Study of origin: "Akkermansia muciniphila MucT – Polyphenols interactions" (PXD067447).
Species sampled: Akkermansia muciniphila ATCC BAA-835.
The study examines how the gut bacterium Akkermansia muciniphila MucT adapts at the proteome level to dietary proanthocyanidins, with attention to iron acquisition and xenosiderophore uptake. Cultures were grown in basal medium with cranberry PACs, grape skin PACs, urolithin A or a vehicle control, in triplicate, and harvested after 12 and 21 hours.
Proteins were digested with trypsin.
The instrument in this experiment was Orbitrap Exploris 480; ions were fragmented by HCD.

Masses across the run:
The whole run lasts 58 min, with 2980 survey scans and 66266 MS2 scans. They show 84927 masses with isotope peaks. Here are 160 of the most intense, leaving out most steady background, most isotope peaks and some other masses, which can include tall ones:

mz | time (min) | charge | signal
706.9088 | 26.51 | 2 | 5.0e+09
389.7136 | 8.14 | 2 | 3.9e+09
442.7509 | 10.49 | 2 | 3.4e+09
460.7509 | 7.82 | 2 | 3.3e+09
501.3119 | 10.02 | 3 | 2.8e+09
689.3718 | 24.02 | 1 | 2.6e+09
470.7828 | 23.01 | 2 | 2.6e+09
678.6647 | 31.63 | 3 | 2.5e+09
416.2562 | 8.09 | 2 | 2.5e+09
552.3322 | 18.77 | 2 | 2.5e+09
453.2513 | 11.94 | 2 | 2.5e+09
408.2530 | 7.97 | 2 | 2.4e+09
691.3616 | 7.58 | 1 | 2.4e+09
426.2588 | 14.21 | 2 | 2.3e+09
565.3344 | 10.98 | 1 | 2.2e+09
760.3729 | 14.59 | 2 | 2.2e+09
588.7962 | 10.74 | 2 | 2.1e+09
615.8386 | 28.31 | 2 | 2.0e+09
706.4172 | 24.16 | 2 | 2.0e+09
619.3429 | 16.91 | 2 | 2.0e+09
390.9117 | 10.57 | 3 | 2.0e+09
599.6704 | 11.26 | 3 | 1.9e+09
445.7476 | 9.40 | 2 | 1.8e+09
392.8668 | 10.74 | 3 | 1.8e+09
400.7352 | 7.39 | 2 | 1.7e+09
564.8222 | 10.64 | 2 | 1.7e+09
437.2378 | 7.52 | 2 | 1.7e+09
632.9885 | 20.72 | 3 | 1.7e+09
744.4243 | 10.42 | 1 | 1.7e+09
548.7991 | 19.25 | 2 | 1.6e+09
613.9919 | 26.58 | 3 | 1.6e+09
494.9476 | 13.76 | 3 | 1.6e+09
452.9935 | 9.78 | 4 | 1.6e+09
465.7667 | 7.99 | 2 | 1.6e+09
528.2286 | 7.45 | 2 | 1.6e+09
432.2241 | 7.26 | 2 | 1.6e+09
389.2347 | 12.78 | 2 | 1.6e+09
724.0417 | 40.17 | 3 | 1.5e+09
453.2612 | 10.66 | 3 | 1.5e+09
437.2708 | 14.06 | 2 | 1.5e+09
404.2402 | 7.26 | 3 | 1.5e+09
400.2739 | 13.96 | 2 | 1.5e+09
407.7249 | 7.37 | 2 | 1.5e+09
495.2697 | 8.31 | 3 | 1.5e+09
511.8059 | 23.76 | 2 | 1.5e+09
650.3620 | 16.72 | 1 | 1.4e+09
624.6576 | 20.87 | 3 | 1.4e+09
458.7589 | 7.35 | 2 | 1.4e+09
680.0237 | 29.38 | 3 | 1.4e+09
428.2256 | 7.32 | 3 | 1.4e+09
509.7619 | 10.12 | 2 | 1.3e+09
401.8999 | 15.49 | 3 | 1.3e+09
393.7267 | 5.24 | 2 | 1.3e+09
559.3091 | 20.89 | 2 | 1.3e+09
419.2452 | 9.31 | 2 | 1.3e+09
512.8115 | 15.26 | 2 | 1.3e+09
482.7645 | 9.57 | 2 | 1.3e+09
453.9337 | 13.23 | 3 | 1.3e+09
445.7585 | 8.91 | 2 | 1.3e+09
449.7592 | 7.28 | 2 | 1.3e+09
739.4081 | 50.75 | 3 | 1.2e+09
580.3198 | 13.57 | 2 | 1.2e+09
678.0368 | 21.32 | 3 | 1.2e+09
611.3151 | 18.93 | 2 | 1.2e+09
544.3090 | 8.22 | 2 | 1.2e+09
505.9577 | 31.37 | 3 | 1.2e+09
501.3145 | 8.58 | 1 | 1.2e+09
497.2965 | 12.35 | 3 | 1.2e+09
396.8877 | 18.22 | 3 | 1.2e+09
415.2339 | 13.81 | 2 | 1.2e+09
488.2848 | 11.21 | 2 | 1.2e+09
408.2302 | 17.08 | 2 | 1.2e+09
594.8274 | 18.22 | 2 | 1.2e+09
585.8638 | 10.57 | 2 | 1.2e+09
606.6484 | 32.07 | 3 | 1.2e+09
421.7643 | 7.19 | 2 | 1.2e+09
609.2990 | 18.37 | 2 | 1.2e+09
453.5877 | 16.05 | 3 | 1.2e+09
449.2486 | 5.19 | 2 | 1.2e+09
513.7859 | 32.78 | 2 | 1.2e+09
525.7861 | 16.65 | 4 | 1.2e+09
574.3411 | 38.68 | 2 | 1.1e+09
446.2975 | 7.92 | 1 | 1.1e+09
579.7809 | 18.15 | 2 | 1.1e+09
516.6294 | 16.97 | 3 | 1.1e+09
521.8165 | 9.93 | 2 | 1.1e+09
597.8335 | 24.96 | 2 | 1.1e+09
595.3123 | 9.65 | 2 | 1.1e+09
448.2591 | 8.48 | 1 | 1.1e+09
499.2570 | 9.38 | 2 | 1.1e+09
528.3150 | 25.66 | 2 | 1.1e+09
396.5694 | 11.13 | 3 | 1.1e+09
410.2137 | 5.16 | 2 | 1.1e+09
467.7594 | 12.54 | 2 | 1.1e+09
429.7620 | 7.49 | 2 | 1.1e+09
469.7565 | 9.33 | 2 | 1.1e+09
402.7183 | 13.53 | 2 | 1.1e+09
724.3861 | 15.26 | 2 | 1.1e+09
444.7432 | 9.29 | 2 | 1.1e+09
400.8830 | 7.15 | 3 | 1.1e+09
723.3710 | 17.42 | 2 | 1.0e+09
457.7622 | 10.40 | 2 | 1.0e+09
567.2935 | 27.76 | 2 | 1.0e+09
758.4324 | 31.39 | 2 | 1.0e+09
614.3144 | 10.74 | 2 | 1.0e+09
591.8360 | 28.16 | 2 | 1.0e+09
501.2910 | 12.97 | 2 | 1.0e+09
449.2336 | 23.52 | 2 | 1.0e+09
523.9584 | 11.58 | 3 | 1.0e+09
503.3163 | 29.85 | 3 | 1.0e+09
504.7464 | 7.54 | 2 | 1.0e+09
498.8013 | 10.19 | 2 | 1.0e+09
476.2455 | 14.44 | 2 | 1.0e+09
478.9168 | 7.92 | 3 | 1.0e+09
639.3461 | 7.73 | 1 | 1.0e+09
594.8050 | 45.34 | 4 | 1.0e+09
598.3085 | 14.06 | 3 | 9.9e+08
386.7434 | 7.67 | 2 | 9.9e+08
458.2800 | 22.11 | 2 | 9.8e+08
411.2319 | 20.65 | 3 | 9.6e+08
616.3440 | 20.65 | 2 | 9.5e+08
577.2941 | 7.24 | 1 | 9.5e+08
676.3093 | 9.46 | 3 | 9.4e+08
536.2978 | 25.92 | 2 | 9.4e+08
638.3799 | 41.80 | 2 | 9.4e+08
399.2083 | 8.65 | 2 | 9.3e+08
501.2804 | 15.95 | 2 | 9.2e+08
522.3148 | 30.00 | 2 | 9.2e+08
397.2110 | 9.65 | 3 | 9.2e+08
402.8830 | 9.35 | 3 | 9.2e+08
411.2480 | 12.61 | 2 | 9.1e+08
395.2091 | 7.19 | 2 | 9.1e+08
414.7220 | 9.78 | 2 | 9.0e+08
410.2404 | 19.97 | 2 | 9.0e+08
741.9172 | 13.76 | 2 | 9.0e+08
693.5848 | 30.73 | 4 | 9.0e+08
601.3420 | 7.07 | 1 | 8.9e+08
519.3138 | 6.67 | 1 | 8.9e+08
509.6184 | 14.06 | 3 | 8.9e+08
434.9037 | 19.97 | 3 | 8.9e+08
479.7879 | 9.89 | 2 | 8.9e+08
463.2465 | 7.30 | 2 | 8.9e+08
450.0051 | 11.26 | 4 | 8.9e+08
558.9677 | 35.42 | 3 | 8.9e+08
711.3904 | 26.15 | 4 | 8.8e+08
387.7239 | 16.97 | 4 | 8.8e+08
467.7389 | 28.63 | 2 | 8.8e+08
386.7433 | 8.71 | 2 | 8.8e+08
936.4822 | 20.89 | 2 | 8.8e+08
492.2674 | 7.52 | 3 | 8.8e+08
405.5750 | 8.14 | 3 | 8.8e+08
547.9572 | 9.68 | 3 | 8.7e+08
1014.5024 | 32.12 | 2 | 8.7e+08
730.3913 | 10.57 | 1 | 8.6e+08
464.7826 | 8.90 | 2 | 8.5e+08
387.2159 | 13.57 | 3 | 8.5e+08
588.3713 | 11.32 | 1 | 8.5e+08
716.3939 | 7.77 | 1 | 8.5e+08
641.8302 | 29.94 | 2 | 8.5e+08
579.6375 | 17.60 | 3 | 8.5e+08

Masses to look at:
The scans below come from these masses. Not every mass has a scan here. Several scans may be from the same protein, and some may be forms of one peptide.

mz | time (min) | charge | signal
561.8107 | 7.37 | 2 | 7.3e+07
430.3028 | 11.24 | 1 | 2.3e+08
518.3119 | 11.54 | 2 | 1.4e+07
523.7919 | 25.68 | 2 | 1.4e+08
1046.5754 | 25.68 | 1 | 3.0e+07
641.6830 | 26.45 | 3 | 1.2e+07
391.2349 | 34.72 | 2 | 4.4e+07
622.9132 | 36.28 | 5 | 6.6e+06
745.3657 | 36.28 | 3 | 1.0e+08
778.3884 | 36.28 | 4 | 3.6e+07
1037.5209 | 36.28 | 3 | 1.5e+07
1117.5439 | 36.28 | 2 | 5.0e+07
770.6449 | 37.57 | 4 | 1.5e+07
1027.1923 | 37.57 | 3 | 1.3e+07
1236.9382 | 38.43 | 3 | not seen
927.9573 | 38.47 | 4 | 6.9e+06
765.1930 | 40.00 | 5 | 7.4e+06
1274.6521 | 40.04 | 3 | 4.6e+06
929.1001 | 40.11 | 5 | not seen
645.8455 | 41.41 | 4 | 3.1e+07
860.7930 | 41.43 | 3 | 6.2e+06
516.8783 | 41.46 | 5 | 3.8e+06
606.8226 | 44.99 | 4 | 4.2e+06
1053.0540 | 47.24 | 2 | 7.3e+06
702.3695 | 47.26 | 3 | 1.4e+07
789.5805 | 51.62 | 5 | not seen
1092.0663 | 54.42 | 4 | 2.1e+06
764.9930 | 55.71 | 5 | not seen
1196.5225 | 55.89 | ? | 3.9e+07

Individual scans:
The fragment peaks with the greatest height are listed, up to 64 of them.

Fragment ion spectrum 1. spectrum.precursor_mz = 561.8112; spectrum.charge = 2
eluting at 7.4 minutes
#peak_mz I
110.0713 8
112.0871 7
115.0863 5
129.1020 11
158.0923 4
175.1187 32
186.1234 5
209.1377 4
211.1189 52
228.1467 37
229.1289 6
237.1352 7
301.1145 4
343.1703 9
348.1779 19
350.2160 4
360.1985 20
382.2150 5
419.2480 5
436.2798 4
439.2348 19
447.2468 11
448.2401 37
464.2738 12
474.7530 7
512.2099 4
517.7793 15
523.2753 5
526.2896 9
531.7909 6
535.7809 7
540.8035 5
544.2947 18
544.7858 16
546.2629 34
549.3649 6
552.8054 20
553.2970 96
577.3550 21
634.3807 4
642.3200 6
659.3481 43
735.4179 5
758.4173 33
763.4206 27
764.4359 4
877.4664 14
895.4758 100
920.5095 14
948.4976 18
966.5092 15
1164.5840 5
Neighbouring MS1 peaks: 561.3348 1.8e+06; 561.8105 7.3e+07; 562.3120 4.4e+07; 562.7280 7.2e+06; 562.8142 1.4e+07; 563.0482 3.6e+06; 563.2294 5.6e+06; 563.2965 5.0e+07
Assignment: ARHVIGENAR (99%)
Source protein: Galactokinase (Amuc_0969, B2UQR6)
Assigned peaks: 895.48 is y8+; 553.30 is p-NH3++; 211.12 is b2-NH3+; 659.35 is y6+; 448.24 is y8++; 228.15 is b2+; 546.26 is y5+; 758.42 is y7+; 175.12 is y1+; 763.42 is b7+; 577.36 is b5+; 552.81 is p-H2O++; 360.20 is y3+; 348.18 is b3-NH3+; 439.23 is b8++; 948.50 is b9+; 517.78 is y9-NH3++; 920.51 is a9+; 877.47 is b8+; 464.27 is b4+; 447.25 is b4-NH3+; 343.17 is y3-NH3+; 526.29 is y9++; 110.07 is imm(H); 112.09 is imm(R-NH3); 474.75 is b9++; 237.14 is internal HV; 642.32 is y6-NH3+; 549.36 is a5+; 229.13 is y2-NH3+; 382.22 is b7++; 158.09 is y1-NH3+; 436.28 is a4+; 301.11 is internal GEN; 350.22 is internal HVI; 634.38 is b6+; 209.14 is internal HV-CO

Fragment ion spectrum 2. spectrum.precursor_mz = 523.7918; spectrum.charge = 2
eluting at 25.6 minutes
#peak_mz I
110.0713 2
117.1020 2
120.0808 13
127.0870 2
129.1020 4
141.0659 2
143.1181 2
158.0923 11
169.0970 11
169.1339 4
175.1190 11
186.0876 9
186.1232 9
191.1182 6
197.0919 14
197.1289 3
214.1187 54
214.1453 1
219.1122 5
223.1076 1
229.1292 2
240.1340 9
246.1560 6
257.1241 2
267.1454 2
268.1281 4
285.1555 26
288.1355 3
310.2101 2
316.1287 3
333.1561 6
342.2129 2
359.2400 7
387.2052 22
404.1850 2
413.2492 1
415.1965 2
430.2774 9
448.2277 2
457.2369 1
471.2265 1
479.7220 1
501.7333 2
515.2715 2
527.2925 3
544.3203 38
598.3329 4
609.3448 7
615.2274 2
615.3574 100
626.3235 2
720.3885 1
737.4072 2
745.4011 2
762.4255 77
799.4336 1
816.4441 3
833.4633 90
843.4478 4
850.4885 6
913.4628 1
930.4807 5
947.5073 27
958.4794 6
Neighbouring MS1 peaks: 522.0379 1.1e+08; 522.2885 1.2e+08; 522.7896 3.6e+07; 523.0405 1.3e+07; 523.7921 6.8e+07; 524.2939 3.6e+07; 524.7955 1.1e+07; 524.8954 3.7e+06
Assignment: VNAFANALAR (99%)
Source protein: Galactokinase (Amuc_0969, B2UQR6)
Assigned peaks: 615.36 is y6+; 833.46 is y8+; 762.43 is y7+; 214.12 is b2+; 544.32 is y5+; 947.51 is y9+; 285.16 is b3+; 197.09 is b2-NH3+; 120.08 is imm(F); 175.12 is y1+; 158.09 is y1-NH3+; 186.12 is a2+; 430.28 is y4+; 186.09 is internal NA; 359.24 is y3+; 333.16 is internal NAF; 191.12 is internal AF-CO; 246.16 is y2+; 219.11 is internal AF; 930.48 is y9-NH3+; 598.33 is y6-NH3+; 268.13 is b3-NH3+; 527.29 is y5-NH3+; 816.44 is y8-NH3+; 342.21 is y3-NH3+; 257.12 is internal ANA; 745.40 is y7-NH3+; 229.13 is y2-NH3+; 415.20 is b4-NH3+; 267.15 is b3-H2O+; 413.25 is y4-NH3+

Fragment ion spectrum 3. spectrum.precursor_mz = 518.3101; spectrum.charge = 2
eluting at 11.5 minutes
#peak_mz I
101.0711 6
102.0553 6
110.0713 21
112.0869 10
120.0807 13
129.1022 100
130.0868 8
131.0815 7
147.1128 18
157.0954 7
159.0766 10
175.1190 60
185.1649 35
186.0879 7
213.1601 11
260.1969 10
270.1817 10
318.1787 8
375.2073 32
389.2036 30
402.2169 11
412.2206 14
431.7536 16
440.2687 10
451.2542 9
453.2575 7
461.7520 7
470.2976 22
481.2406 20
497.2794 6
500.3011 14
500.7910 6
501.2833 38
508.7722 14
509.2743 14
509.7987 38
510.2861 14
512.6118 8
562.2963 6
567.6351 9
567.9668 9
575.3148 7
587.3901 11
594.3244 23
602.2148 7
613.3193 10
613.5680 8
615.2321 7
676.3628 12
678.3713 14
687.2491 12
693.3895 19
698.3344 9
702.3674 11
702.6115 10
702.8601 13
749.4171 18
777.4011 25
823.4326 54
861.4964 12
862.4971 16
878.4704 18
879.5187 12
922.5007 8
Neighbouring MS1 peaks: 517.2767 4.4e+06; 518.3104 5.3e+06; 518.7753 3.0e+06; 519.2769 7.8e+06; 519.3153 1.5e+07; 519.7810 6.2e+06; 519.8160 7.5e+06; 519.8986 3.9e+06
Assignment: GVLANLHRR (70%)
Source protein: Galactokinase (Amuc_0969, B2UQR6), if the peptide is right
Assigned peaks: 129.10 is a2+; 175.12 is y1+; 509.80 is p-NH3++; 375.21 is y6-NH3++; 110.07 is imm(H); 749.42 is y6-NH3+; 431.75 is y7-NH3++; 862.50 is y7-NH3+; 678.37 is y5-NH3+; 879.52 is y7+; 861.50 is b8+; 440.27 is y7++; 270.18 is b3+; 112.09 is imm(R-NH3); 451.25 is y3-NH3+; 157.10 is b2+

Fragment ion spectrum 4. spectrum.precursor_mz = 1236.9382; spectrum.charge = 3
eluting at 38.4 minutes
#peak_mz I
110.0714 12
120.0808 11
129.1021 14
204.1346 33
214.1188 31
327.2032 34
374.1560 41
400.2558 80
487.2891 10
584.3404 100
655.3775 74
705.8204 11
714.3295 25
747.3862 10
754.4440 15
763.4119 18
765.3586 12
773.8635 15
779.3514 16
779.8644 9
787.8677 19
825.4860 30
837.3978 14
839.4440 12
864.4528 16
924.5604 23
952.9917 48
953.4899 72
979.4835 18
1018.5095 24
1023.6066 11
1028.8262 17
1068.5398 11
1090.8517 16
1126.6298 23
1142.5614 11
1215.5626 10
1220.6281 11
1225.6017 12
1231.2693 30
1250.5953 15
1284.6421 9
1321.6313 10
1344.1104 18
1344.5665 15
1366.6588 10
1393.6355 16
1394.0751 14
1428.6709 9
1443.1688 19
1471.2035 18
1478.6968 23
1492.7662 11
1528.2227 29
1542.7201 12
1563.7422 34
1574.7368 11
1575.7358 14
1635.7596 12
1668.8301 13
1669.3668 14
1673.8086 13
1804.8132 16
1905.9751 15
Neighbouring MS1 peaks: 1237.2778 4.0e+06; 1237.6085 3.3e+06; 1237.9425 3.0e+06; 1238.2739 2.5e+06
Assignment: VNLIGEHTDYNNGFVMPMALDNHCVVAVAPSPVGK (99%)
Source protein: Galactokinase (Amuc_0969, B2UQR6)
Assigned peaks: 584.34 is y6+; 400.26 is y4+; 655.38 is y7+; 953.49 is y19++ isotope; 952.99 is y19++; 327.20 is b3+; 204.13 is y2+; 214.12 is b2+; 1231.27 is p-NH3+++; 825.49 is y9+; 714.33 is b13++; 1018.51 is y20++; 924.56 is y10+; 1126.63 is y12+; 787.87 is b14++; 979.48 is b9+; 763.41 is b7+; 779.35 is b14-NH3++; 864.45 is b8+; 1804.81 is b16+; 754.44 is y8+; 837.40 is b15++; 129.10 is y1-H2O+; 1575.74 is b14+ isotope; 1673.81 is b15+; 110.07 is imm(H); 1023.61 is y11+; 1574.74 is b14+; 120.08 is imm(F); 1142.56 is b10+; 705.82 is b13-NH3++; 1492.77 is y15+; 487.29 is y5+

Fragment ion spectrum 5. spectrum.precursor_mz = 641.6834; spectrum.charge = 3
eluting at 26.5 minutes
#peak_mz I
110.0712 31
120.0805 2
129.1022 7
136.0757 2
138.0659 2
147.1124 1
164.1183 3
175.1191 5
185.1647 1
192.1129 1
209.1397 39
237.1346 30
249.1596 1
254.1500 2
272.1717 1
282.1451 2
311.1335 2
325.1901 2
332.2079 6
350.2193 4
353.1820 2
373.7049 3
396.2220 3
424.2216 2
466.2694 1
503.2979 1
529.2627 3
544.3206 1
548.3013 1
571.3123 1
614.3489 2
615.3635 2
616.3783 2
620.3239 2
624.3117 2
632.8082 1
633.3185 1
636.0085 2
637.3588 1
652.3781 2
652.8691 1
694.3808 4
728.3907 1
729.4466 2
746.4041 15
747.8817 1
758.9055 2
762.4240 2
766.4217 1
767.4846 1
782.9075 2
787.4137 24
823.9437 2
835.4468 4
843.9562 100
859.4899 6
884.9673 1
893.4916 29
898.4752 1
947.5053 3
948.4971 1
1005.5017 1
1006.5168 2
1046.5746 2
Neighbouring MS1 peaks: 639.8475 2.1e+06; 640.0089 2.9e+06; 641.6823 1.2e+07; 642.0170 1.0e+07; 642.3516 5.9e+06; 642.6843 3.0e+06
Relative to scan 2, this peptide measures about 876.46 Da heavier. The peaks in common include scan 2's y1+, y5+, y6+, y7+ and y9+.
Assignment: HVIGENARVNAFANALAR (99%)
Source protein: Galactokinase (Amuc_0969, B2UQR6)
Assigned peaks: 843.96 is y16++; 209.14 is a2+; 110.07 is imm(H); 237.13 is b2+; 893.49 is y17++; 787.41 is y15++; 332.21 is b3-H2O+; 175.12 is y1+; 694.38 is y13++; 835.45 is y16-NH3++; 350.22 is b3+; 947.51 is y9+; 758.91 is y14++; 636.01 is p-NH3+++; 615.36 is y6+; 762.42 is y7+; 120.08 is imm(F); 1046.57 is y10+; 782.91 is b15++; 544.32 is y5+; 637.36 is y12++

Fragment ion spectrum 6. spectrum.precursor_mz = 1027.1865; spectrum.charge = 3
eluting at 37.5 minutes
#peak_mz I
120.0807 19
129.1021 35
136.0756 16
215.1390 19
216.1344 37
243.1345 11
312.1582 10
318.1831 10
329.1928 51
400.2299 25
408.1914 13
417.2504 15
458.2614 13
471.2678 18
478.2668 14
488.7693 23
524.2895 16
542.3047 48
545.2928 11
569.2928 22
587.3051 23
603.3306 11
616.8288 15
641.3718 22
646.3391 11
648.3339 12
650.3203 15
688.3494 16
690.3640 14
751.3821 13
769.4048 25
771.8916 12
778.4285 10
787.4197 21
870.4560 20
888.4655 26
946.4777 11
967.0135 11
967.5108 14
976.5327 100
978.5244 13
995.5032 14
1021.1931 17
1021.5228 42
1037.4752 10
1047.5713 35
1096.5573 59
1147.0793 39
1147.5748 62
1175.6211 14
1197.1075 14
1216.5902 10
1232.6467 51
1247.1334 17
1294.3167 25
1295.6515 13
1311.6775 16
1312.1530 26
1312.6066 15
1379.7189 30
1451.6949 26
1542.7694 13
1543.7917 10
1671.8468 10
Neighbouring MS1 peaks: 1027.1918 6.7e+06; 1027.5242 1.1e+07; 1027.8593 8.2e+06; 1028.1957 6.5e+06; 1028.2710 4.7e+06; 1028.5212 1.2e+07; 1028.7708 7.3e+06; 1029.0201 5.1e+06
Assignment: EISKETVTPYFIEYFGQAPTHVAAAPGR (99%)
Source protein: Galactokinase (Amuc_0969, B2UQR6)
Assigned peaks: 976.53 is y10+; 1147.57 is y21++ isotope; 1096.56 is y20++; 1232.65 is y13+; 329.19 is y3+; 542.30 is y6+; 1021.52 is p-NH3+++; 1147.08 is y21++; 216.13 is internal SK; 1047.57 is y11+; 1379.72 is y14+; 888.47 is b8+; 400.23 is y4+; 587.31 is b5+; 488.77 is y10++; 569.29 is b5-H2O+; 641.37 is y7+; 787.42 is b7+; 870.46 is b8-H2O+; 120.08 is imm(F); 215.14 is a2+; 471.27 is y5+; 1021.19 is p-H2O+++; 1247.13 is y23++; 524.29 is y11++; 688.35 is b6+; 136.08 is imm(Y); 650.32 is internal PYFIE; 616.83 is y13++; 690.36 is y14++; 967.51 is b9-H2O+; 1175.62 is y12+; 408.19 is internal PYF; 1542.77 is y15+; 458.26 is b4+; 1295.65 is b11+; 648.33 is b11++; 771.89 is y15++; 946.48 is y26+++; 243.13 is b2+; 778.43 is y8+; 312.16 is b3-H2O+

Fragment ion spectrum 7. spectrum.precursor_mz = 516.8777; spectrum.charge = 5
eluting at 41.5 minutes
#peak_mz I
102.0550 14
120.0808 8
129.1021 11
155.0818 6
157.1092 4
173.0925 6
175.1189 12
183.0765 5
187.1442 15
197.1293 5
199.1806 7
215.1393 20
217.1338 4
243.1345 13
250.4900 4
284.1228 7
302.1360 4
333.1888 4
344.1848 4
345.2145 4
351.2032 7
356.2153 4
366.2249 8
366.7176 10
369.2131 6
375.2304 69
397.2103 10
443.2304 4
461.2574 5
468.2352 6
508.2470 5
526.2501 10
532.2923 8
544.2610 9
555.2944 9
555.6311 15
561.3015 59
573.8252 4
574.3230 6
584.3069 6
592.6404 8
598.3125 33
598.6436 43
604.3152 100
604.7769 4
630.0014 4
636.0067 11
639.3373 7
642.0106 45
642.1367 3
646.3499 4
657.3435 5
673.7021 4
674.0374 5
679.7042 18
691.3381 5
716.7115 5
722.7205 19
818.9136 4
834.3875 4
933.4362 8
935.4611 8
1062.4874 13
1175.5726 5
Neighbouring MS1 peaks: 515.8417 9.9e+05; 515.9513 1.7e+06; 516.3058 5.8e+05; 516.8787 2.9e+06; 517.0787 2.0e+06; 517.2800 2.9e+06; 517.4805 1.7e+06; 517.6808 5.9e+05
Assignment: EATLELLESFREQLGDVRYRR (99%)
Source protein: Galactokinase (Amuc_0969, B2UQR6)
Assigned peaks: 604.32 is y14+++; 375.23 is y5++; 561.30 is y13+++; 642.01 is y15+++; 215.14 is internal TL; 722.72 is y17+++; 679.70 is y16+++; 187.14 is internal TL-CO; 102.06 is a1+; 243.13 is internal LE; 175.12 is y1+; 526.25 is b5-H2O+; 397.21 is b4-H2O+; 366.72 is y5-NH3++; 544.26 is b5+; 120.08 is imm(F); 532.29 is y12+++; 284.12 is b3-H2O+; 639.34 is b6-H2O+; 173.09 is a2+; 657.34 is b6+; 461.26 is y7++; 183.08 is b2-H2O+; 197.13 is internal TL-H2O; 250.49 is y5+++; 157.11 is y1-H2O+; 356.22 is internal LEL; 344.18 is internal TLE; 302.14 is b3+; 646.35 is y10++

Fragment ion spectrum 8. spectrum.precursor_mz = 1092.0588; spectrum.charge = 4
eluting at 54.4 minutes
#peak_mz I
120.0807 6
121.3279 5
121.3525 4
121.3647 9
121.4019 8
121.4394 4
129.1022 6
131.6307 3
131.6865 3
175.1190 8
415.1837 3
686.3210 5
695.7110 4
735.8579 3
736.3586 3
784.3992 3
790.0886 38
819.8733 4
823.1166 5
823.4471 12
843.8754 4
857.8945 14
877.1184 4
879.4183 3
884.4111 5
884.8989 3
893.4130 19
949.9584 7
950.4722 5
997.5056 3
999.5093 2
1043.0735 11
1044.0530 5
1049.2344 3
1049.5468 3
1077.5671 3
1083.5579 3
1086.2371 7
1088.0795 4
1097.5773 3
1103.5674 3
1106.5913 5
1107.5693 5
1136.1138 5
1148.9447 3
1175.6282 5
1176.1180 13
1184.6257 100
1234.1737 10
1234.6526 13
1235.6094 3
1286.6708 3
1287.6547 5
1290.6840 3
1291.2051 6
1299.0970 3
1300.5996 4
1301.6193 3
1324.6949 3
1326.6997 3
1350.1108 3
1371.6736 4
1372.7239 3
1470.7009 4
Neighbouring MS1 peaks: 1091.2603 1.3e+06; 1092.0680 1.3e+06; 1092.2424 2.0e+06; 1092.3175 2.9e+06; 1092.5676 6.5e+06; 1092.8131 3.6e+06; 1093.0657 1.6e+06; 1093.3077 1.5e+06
Assignment: FCGSLGDQIHEIAVEDALVPGEPFWSNYVRGVLANLHRR (90%)
Source protein: Galactokinase (Amuc_0969, B2UQR6)
Assigned peaks: 1184.63 is y20++; 790.09 is y20+++; 893.41 is b17++; 857.89 is b16++; 1176.12 is y20-NH3++; 823.45 is y21+++ isotope; 1043.07 is y17++; 1234.17 is y21++; 175.12 is y1+; 949.96 is b18++; 120.08 is imm(F); 823.12 is y21+++; 1107.57 is y18++; 884.41 is b17-H2O++; 1175.63 is y20-H2O++; 686.32 is b13++; 1136.11 is y19++; 695.71 is y17+++; 1300.60 is b12+; 1470.70 is b14+; 1148.94 is y30+++; 884.90 is b17-NH3++; 415.18 is internal AVED; 736.36 is b14++ isotope; 1290.68 is y22++; 735.86 is b14++; 1286.67 is y34+++

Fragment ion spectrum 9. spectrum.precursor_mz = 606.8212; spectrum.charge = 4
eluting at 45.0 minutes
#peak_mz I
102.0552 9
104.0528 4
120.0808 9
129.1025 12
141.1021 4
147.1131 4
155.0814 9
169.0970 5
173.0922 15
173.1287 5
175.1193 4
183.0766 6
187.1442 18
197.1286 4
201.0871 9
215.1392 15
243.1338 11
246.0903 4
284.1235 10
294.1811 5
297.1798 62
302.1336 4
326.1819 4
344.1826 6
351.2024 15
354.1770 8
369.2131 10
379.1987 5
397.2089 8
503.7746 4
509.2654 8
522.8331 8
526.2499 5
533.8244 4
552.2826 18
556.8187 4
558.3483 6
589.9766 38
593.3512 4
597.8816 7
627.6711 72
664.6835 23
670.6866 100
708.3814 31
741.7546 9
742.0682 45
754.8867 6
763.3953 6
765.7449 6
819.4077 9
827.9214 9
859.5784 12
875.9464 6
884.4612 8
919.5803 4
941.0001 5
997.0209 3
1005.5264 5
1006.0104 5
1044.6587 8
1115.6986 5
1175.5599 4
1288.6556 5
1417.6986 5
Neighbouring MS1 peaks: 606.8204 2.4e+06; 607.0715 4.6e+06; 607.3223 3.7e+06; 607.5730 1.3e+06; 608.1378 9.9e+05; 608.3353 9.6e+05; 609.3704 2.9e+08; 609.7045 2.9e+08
Against scan 7, this peptide measures about 156.10 Da lighter. The peaks in common include scan 7's b3+ and y1+. Moved by the same mass, divided by the ion's charge: scan 7's y5++ to 297.18 (y4++ here), y13+++ to 509.27 (y12+++ here), y14+++ to 552.28 (y13+++ here), y15+++ to 589.98 (y14+++ here), y16+++ to 627.67 (y15+++ here).
Assignment: EATLELLESFREQLGDVRYR (99%)
Source protein: Galactokinase (Amuc_0969, B2UQR6)
Assigned peaks: 670.69 is y16+++; 627.67 is y15+++; 297.18 is y4++; 742.07 is y18+++; 589.98 is y14+++; 708.38 is y5+; 552.28 is y13+++; 187.14 is internal TL-CO; 215.14 is internal TL; 173.09 is a2+; 243.13 is internal LE; 284.12 is b3-H2O+; 819.41 is y13-NH3++; 827.92 is y13++; 201.09 is b2+; 102.06 is a1+; 120.08 is imm(F); 884.46 is y14++; 397.21 is b4-H2O+; 509.27 is y12+++; 765.74 is y19+++; 183.08 is b2-H2O+; 754.89 is y12-NH3++; 763.40 is y12++; 344.18 is internal TLE; 875.95 is y14-NH3++; 1005.53 is y16++; 379.20 is y9+++; 941.00 is y15++; 526.25 is b5-H2O+; 175.12 is y1+; 302.13 is b3+; 593.35 is y4+; 197.13 is internal TL-H2O; 503.77 is y8++; 997.02 is y16-NH3++

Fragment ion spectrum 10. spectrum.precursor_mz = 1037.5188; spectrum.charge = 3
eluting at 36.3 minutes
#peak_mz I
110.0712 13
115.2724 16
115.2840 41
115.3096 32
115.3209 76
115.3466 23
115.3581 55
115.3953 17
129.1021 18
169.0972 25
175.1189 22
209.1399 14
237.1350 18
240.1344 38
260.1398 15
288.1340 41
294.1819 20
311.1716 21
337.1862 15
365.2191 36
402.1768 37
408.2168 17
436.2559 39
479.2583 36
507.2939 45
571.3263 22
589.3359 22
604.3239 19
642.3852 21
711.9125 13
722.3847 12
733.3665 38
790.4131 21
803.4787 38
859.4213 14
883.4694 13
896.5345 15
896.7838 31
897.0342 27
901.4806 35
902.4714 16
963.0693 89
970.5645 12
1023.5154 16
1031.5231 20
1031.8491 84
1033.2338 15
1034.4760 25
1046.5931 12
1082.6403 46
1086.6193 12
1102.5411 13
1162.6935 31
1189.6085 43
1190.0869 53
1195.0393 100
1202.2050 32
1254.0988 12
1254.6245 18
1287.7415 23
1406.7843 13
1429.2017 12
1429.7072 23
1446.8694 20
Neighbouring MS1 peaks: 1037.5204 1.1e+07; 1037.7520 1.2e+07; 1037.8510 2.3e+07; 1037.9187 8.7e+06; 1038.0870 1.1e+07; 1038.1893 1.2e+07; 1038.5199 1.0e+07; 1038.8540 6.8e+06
Assignment: HVIGENARVNAFANALARGDWDEAGVAMR (60%)
Source protein: Galactokinase (Amuc_0969, B2UQR6), if the peptide is right
Assigned peaks: 1031.85 is p-NH3+++; 733.37 is y7+; 1034.48 is y9+; 1429.71 is y27-NH3++ isotope; 175.12 is y1+; 604.32 is y6+; 237.14 is b2+; 209.14 is a2+; 110.07 is imm(H); 1429.20 is y27-NH3++

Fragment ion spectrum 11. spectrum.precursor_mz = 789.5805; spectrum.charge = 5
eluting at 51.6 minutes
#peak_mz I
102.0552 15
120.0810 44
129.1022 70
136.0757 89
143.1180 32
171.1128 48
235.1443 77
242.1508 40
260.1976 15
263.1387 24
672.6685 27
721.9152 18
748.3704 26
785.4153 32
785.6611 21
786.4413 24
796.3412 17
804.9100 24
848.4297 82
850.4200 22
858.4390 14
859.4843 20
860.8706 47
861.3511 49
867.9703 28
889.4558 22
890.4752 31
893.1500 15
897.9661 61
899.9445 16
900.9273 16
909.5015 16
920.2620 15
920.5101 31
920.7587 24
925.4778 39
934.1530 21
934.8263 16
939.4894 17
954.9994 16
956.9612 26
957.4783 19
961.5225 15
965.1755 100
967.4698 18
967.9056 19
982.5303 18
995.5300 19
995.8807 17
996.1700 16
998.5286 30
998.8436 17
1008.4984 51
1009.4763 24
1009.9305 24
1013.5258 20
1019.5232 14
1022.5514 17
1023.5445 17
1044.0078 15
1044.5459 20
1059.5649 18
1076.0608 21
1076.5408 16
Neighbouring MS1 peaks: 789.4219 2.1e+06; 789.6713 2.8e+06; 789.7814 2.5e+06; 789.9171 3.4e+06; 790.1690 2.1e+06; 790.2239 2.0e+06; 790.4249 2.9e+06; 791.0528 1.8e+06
Assignment: GSHASLRDDYEVSCAEVDTLVSLCDRIPSASSIYGAR as its M+1 isotope (60%)
Source protein: Galactokinase (Amuc_0969, B2UQR6), if the peptide is right
Assigned peaks: 136.08 is imm(Y); 848.43 is y16++; 897.97 is y17++; 1008.50 is y10+; 860.87 is b16++; 748.37 is y14++; 1009.93 is b19-NH3++; 804.91 is y15++; 889.46 is y17-NH3++; 967.91 is b18++; 796.34 is b15++; 102.06 is imm(E)

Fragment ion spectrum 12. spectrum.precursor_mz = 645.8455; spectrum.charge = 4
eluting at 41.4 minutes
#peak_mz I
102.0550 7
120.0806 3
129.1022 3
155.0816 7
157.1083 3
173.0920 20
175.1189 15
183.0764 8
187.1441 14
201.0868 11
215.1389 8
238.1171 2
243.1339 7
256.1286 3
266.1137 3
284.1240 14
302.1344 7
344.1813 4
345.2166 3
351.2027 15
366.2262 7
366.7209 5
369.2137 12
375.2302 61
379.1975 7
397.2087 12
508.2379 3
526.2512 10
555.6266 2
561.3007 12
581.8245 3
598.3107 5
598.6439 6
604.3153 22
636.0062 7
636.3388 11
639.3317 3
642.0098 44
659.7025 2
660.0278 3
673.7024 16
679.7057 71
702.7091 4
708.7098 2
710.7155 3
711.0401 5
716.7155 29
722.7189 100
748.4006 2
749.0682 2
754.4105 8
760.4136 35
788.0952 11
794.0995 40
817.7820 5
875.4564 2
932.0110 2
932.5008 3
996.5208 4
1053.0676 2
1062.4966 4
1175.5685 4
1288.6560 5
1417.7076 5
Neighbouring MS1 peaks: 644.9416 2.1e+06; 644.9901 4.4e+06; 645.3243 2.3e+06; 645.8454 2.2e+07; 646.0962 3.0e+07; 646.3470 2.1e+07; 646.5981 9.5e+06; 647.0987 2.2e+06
The same neutral mass as scan 7, at another charge and at about the same time. The peaks in common include scan 7's b3+, y1+, y5++, y13+++, y14+++, y15+++, y16+++ and y17+++.
Assignment: EATLELLESFREQLGDVRYRR (99%)
Source protein: Galactokinase (Amuc_0969, B2UQR6)
Assigned peaks: 722.72 is y17+++; 679.71 is y16+++; 375.23 is y5++; 642.01 is y15+++; 794.10 is y19+++; 760.41 is y18+++; 604.32 is y14+++; 173.09 is a2+; 175.12 is y1+; 187.14 is internal TL-CO; 284.12 is b3-H2O+; 561.30 is y13+++; 397.21 is b4-H2O+; 201.09 is b2+; 636.34 is b11-H2O++; 526.25 is b5-H2O+; 215.14 is internal TL; 183.08 is b2-H2O+; 243.13 is internal LE; 302.13 is b3+; 102.06 is a1+; 366.72 is y5-NH3++; 817.78 is y20+++; 344.18 is internal TLE; 120.08 is imm(F); 639.33 is b6-H2O+; 157.11 is y1-H2O+; 581.82 is y9++

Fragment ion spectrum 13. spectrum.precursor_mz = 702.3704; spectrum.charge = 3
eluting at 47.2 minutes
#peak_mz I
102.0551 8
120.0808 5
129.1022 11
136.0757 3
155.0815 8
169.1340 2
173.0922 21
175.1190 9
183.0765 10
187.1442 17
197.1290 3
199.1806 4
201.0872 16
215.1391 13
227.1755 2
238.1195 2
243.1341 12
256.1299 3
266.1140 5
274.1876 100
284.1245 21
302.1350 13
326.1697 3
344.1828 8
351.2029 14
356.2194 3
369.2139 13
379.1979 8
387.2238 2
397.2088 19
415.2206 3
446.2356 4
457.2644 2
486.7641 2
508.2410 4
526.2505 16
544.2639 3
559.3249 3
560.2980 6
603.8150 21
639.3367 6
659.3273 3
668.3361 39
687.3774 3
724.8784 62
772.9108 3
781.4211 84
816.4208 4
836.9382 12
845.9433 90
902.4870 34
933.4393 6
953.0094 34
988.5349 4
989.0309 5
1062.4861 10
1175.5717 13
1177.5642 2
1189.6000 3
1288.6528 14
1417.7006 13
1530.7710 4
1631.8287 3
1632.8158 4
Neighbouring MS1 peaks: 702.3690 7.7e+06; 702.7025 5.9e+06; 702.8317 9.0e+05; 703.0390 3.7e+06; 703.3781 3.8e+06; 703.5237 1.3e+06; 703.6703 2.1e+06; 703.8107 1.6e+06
Against scan 9, the neutral mass is about 319.17 Da lighter. Recurring here: scan 9's b2+, b3+ and y1+. Moved by the same mass, divided by the ion's charge: scan 9's y4+ to 274.19 (y2+ here), y12++ to 603.82 (y10++ here), y13++ to 668.34 (y11++ here), y14++ to 724.88 (y12++ here), y15++ to 781.42 (y13++ here).
Assignment: EATLELLESFREQLGDVR (99%)
Source protein: Galactokinase (Amuc_0969, B2UQR6)
Assigned peaks: 274.19 is y2+; 845.94 is y14++; 781.42 is y13++; 724.88 is y12++; 668.34 is y11++; 953.01 is y16++; 902.49 is y15++; 603.82 is y10++; 173.09 is a2+; 284.12 is b3-H2O+; 397.21 is b4-H2O+; 187.14 is internal TL-CO; 201.09 is b2+; 526.25 is b5-H2O+; 302.14 is b3+; 215.14 is internal TL; 836.94 is y14-H2O++; 243.13 is internal LE; 183.08 is b2-H2O+; 175.12 is y1+; 102.06 is a1+; 344.18 is internal TLE; 639.34 is b6-H2O+; 560.30 is y9++; 989.03 is y17++ isotope; 120.08 is imm(F); 199.18 is internal LL-CO; 816.42 is y7+; 446.24 is y4+; 988.53 is y17++; 659.33 is y11-H2O++; 544.26 is b5+; 772.91 is y13-NH3++; 356.22 is internal LEL; 559.32 is y5+; 687.38 is y6+; 197.13 is internal TL-H2O; 415.22 is b4+; 1189.60 is y10-NH3+; 326.17 is internal TLE-H2O; 387.22 is a4+; 457.26 is internal TLEL; 486.76 is y8++; 227.18 is internal LL

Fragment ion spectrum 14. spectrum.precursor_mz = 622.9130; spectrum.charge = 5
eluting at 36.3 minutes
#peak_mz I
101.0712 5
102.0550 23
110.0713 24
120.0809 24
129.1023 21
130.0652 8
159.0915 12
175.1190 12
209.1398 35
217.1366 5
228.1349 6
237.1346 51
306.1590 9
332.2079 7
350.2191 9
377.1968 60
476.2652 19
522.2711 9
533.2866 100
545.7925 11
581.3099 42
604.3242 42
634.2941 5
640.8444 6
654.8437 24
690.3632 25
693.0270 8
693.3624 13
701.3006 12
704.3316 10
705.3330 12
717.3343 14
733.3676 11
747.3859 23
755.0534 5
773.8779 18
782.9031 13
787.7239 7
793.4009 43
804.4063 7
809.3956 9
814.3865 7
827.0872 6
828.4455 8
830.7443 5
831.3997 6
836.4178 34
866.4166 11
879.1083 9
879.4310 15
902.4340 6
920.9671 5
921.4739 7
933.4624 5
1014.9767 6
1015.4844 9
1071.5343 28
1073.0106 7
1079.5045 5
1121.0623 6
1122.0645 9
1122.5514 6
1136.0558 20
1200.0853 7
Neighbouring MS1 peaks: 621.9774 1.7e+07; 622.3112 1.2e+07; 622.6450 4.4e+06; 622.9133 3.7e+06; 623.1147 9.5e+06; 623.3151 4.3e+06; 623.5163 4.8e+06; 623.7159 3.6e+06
Against scan 5, the neutral mass is about 1187.50 Da heavier. Recurring here: that scan's b2+, b3+, b15++ and y1+.
Assignment: HVIGENARVNAFANALARGDWDEAGVAMR (99%)
Source protein: Galactokinase (Amuc_0969, B2UQR6)
Assigned peaks: 533.29 is y5+; 377.20 is y3+; 237.13 is b2+; 793.40 is b22+++; 581.31 is b11++; 604.32 is y6+; 209.14 is a2+; 836.42 is b23+++; 690.36 is b13++; 654.84 is b12++; 110.07 is imm(H); 120.08 is imm(F); 747.39 is b14++; 102.06 is imm(E); 476.27 is y4+; 773.88 is y14++; 717.33 is y13++; 693.36 is b20+++ isotope; 782.90 is b15++; 159.09 is imm(W); 175.12 is y1+; 866.42 is y16++; 545.79 is b10++; 733.37 is y7+; 704.33 is b7-NH3+; 306.16 is y2+; 809.40 is y15++; 522.27 is b15+++; 350.22 is b3+; 693.03 is b20+++; 332.21 is b3-H2O+; 228.13 is internal AGV; 755.05 is b21+++

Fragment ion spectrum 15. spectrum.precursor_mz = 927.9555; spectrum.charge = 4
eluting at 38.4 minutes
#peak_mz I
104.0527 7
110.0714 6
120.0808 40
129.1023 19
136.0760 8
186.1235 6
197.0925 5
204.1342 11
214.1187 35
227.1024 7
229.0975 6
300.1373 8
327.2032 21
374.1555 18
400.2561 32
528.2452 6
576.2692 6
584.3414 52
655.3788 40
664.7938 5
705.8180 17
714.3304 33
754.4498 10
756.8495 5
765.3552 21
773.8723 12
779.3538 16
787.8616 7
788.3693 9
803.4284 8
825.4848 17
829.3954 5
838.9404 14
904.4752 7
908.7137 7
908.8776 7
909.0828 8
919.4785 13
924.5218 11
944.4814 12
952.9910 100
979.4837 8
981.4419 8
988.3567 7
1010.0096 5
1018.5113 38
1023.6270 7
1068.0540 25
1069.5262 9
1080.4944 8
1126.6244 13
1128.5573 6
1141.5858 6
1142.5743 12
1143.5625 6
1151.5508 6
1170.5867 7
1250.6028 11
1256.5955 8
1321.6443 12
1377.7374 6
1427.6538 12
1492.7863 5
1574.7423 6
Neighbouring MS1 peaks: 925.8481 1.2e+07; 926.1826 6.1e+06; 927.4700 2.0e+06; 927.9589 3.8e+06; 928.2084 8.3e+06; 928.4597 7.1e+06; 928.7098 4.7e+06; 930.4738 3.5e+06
Same neutral mass as scan 4, at another charge and at about the same time. Recurring here: scan 4's y7+, y8+, y9+, y11+, y12+, y15+, y19++ and y20++.
Assignment: VNLIGEHTDYNNGFVMPMALDNHCVVAVAPSPVGK (99%)
Source protein: Galactokinase (Amuc_0969, B2UQR6)
Assigned peaks: 952.99 is y19++; 584.34 is y6+; 655.38 is y7+; 120.08 is imm(F); 1018.51 is y20++; 214.12 is b2+; 714.33 is b13++; 400.26 is y4+; 1068.05 is y21++; 327.20 is b3+; 129.10 is y1-H2O+; 825.48 is y9+; 705.82 is b13-NH3++; 779.35 is b14-NH3++; 838.94 is y17++; 1126.62 is y12+; 1427.65 is b13+; 944.48 is y19-NH3++; 204.13 is y2+; 754.45 is y8+; 788.37 is b14++ isotope; 1256.60 is b11+; 136.08 is imm(Y); 300.14 is internal PMA; 803.43 is y16++; 979.48 is b9+; 904.48 is y18++; 104.05 is imm(M); 787.86 is b14++; 1023.63 is y11+; 1377.74 is y14+; 1574.74 is b14+; 186.12 is a2+; 1141.59 is y22++; 110.07 is imm(H); 197.09 is b2-NH3+; 1492.79 is y15+; 1010.01 is y20-NH3++

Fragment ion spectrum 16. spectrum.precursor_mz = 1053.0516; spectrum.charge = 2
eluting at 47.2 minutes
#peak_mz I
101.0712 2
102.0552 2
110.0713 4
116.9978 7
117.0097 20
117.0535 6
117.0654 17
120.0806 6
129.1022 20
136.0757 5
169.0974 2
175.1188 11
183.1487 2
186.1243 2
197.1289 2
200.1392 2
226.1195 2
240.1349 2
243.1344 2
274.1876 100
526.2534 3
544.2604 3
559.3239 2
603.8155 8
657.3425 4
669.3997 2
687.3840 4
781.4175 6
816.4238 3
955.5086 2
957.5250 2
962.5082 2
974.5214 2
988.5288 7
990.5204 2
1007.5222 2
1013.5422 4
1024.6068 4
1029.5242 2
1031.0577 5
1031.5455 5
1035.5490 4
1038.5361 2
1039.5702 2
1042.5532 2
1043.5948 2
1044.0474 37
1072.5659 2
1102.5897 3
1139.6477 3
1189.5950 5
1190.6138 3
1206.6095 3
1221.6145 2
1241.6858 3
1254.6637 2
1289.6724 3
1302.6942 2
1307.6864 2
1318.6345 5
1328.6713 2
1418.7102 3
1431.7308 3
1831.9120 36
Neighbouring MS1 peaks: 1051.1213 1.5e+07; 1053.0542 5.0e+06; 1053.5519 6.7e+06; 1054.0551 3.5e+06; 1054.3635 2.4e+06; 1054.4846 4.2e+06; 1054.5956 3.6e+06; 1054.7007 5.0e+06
The same neutral mass as scan 13, in a different charge state and at about the same time. Shared peaks include that scan's y1+, y2+, y5+, y6+, y7+, y10++, y13++ and y17++.
Assignment: EATLELLESFREQLGDVR (99%)
Source protein: Galactokinase (Amuc_0969, B2UQR6)
Assigned peaks: 274.19 is y2+; 1044.05 is p-H2O++; 1831.91 is b16+; 175.12 is y1+; 603.82 is y10++; 988.53 is y17++; 781.42 is y13++; 120.08 is imm(F); 1318.63 is y11-NH3+; 1189.60 is y10-NH3+; 687.38 is y6+; 657.34 is b6+; 544.26 is b5+; 1431.73 is y12-NH3+; 816.42 is y7+; 1206.61 is y10+; 1418.71 is b12+; 526.25 is b5-H2O+; 1289.67 is b11+; 955.51 is y8-NH3+; 101.07 is imm(Q); 243.13 is internal LE; 559.32 is y5+; 102.06 is a1+

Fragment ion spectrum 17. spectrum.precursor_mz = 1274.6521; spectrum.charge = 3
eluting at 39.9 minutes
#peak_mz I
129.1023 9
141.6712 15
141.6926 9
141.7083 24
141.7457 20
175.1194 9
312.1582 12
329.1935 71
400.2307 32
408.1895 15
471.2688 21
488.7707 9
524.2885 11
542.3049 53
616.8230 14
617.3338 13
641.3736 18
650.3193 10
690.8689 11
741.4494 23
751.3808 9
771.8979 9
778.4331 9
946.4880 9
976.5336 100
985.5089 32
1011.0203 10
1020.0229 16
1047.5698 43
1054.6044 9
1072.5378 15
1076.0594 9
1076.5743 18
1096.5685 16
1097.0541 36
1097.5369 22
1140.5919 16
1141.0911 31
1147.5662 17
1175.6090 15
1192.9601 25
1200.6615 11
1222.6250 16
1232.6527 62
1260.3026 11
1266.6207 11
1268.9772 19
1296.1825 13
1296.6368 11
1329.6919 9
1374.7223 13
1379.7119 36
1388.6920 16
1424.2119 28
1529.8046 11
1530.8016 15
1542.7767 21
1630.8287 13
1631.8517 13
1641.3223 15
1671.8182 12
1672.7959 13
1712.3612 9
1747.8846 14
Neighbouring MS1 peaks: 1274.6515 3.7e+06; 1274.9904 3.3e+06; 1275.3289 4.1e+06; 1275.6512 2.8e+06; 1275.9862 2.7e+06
Relative to scan 6, this peptide measures about 742.40 Da heavier. Shared peaks include scan 6's y11++, y12+, y13+, y13++, y14+, y15+, y15++ and y20++. Shifted by that mass: scan 6's b2+ to 985.51 (b8+ here), b4+ to 1200.66 (b10+ here), b5+ to 1329.69 (b11+ here), b7+ to 1529.80 (b13+ here), b8+ to 1630.83 (b14+ here).
Assignment: MDLVQREISKETVTPYFIEYFGQAPTHVAAAPGR (99%)
Source protein: Galactokinase (Amuc_0969, B2UQR6)
Assigned peaks: 976.53 is y10+; 329.19 is y3+; 1232.65 is y13+; 542.30 is y6+; 1047.57 is y11+; 1379.71 is y14+; 985.51 is b8+; 400.23 is y4+; 1141.09 is b19++ isotope; 471.27 is y5+; 1542.78 is y15+; 1268.98 is p-NH3+++; 641.37 is y7+; 1140.59 is b19++; 1096.57 is y20++; 1175.61 is y12+; 1530.80 is b13+ isotope; 1072.54 is b9+; 408.19 is internal PYF; 616.82 is y13++; 1630.83 is b14+; 1671.82 is y16+; 1200.66 is b10+; 524.29 is y11++; 1529.80 is b13+; 1011.02 is b17-NH3++; 650.32 is internal PYFIE; 488.77 is y10++; 778.43 is y8+; 771.90 is y15++; 175.12 is y1+; 1076.06 is b18++; 1329.69 is b11+

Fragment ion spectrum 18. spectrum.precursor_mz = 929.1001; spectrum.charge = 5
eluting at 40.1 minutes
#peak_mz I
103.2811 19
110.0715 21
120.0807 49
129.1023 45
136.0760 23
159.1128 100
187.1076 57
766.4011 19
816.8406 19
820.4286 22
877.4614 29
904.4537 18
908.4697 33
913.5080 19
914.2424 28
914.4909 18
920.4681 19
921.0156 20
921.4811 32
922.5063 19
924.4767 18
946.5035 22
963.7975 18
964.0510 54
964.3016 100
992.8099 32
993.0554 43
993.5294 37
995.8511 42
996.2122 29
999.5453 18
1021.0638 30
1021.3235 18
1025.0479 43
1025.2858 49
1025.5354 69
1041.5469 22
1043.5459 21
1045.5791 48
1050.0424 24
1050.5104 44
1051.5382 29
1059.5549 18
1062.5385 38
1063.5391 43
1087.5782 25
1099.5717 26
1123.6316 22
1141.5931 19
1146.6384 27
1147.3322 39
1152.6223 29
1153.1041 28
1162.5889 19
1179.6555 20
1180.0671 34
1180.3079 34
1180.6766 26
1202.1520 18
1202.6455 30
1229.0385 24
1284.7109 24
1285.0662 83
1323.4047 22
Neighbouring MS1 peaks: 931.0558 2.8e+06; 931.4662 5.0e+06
Assignment: none found

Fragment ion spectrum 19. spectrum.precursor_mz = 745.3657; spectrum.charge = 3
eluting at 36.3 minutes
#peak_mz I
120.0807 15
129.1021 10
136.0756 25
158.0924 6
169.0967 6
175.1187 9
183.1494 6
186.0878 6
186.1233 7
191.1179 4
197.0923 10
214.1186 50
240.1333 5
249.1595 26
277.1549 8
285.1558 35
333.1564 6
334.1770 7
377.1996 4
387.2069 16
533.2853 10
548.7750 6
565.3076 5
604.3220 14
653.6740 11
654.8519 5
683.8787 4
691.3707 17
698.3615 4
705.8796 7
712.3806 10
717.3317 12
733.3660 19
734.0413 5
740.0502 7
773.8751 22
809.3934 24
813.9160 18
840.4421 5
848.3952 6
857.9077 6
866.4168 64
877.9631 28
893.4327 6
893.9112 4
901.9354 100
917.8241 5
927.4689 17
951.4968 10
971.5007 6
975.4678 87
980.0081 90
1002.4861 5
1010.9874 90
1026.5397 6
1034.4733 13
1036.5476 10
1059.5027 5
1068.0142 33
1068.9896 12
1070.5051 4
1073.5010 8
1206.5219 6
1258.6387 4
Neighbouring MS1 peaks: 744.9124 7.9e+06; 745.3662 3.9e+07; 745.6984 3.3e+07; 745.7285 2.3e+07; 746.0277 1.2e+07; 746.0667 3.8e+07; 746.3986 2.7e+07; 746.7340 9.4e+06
Against scan 14, the neutral mass is about 876.45 Da lighter. Recurring here: that scan's y3+, y5+, y6+, y7+, y13++, y14++, y15++ and y16++.
Assignment: VNAFANALARGDWDEAGVAMR (99%)
Source protein: Galactokinase (Amuc_0969, B2UQR6)
Assigned peaks: 901.94 is y17++; 1010.99 is y19++; 975.47 is y18++; 866.42 is y16++; 214.12 is b2+; 285.16 is b3+; 1068.01 is y20++; 809.39 is y15++; 773.88 is y14++; 733.37 is y7+; 120.08 is imm(F); 604.32 is y6+; 1034.47 is y9+; 717.33 is y13++; 197.09 is b2-NH3+; 533.29 is y5+; 175.12 is y1+; 186.12 is a2+; 848.40 is y8+; 186.09 is internal NA; 333.16 is internal NAF; 857.91 is y16-NH3++; 158.09 is y1-NH3+; 1206.52 is y11+; 1059.50 is y20-NH3++; 377.20 is y3+
Probable second peptide in the scan: YLGFKTDRDIVSQFYNIR, charge 3, m/z 745.73; its peaks: 277.15 is b2+; 334.18 is b3+; 565.31 is y4+; 712.38 is y5+; 840.44 is y6+; 927.47 is y7+; 1026.54 is y8+

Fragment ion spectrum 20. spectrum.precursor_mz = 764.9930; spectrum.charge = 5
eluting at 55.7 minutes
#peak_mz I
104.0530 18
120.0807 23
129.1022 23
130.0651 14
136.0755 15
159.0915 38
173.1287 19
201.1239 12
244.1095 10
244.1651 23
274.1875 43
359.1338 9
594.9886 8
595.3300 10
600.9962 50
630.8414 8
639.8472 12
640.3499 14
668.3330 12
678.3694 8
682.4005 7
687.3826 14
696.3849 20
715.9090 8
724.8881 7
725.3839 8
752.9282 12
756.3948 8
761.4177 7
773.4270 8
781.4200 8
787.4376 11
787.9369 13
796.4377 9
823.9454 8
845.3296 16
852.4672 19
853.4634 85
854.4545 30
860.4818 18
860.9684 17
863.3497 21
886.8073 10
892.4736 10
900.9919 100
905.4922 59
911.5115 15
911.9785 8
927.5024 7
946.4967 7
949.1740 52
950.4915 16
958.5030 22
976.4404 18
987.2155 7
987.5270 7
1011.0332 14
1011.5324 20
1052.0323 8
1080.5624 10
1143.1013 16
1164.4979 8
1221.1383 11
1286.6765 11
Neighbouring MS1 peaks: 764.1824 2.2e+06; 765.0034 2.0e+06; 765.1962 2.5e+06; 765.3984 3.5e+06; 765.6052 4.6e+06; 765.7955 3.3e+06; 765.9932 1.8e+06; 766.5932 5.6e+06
Compared with scan 13, the neutral mass is about 1715.84 Da heavier. Shared peaks include that scan's y2+, y6+, y11++, y12++ and y13++.
Assignment: KQCEEASSIMGVPSLREATLELLESFREQLGDVR (90%)
Source protein: Galactokinase (Amuc_0969, B2UQR6)
Assigned peaks: 853.46 is y22+++; 905.49 is y24+++; 949.17 is y25+++; 274.19 is y2+; 120.08 is b2-H2O++; 863.35 is b8+; 976.44 is b9+; 104.05 is imm(M); 845.33 is b8-H2O+; 950.49 is b26+++; 687.38 is y6+; 668.33 is y11++; 725.38 is y12++ isotope; 1164.50 is b11+; 781.42 is y13++; 724.89 is y12++

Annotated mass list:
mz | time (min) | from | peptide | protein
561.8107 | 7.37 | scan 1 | ARHVIGENAR | Galactokinase (B2UQR6)
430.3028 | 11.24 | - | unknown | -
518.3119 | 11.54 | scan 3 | GVLANLHRR (uncertain) | Galactokinase (B2UQR6), if the peptide is right
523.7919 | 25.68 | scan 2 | VNAFANALAR | Galactokinase (B2UQR6)
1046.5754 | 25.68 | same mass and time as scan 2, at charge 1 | VNAFANALAR | Galactokinase (B2UQR6)
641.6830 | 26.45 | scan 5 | HVIGENARVNAFANALAR | Galactokinase (B2UQR6)
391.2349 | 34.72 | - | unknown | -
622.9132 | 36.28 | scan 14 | HVIGENARVNAFANALARGDWDEAGVAMR | Galactokinase (B2UQR6)
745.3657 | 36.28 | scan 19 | VNAFANALARGDWDEAGVAMR | Galactokinase (B2UQR6)
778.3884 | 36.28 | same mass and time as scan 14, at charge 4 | HVIGENARVNAFANALARGDWDEAGVAMR | Galactokinase (B2UQR6)
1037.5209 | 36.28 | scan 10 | HVIGENARVNAFANALARGDWDEAGVAMR (uncertain) | Galactokinase (B2UQR6), if the peptide is right
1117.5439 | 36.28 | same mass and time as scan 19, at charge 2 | VNAFANALARGDWDEAGVAMR | Galactokinase (B2UQR6)
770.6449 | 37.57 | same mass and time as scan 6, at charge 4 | EISKETVTPYFIEYFGQAPTHVAAAPGR | Galactokinase (B2UQR6)
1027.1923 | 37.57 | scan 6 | EISKETVTPYFIEYFGQAPTHVAAAPGR | Galactokinase (B2UQR6)
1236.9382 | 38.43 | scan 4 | VNLIGEHTDYNNGFVMPMALDNHCVVAVAPSPVGK | Galactokinase (B2UQR6)
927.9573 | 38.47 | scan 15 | VNLIGEHTDYNNGFVMPMALDNHCVVAVAPSPVGK | Galactokinase (B2UQR6)
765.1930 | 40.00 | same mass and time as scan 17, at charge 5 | MDLVQREISKETVTPYFIEYFGQAPTHVAAAPGR | Galactokinase (B2UQR6)
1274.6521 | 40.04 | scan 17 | MDLVQREISKETVTPYFIEYFGQAPTHVAAAPGR | Galactokinase (B2UQR6)
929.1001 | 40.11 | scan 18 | unknown | -
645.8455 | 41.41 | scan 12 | EATLELLESFREQLGDVRYRR | Galactokinase (B2UQR6)
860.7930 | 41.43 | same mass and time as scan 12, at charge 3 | EATLELLESFREQLGDVRYRR | Galactokinase (B2UQR6)
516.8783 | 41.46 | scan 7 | EATLELLESFREQLGDVRYRR | Galactokinase (B2UQR6)
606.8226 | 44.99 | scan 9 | EATLELLESFREQLGDVRYR | Galactokinase (B2UQR6)
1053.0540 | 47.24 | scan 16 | EATLELLESFREQLGDVR | Galactokinase (B2UQR6)
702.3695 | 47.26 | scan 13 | EATLELLESFREQLGDVR | Galactokinase (B2UQR6)
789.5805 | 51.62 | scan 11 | GSHASLRDDYEVSCAEVDTLVSLCDRIPSASSIYGAR as its M+1 isotope (uncertain) | Galactokinase (B2UQR6), if the peptide is right
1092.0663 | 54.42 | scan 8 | FCGSLGDQIHEIAVEDALVPGEPFWSNYVRGVLANLHRR | Galactokinase (B2UQR6)
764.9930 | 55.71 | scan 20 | KQCEEASSIMGVPSLREATLELLESFREQLGDVR | Galactokinase (B2UQR6)
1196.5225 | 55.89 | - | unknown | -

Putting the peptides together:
- Scans 1, 2, 4, 5, 6, 7, 8, 9, 12, 13, 14, 15, 16, 17, 19 and 20: 13 peptides of Galactokinase (Amuc_0969, B2UQR6). These scans cover residues 1-69, 72-110 and 233-300 of its 392 residues. Scans 3, 10 and 11 may belong here too.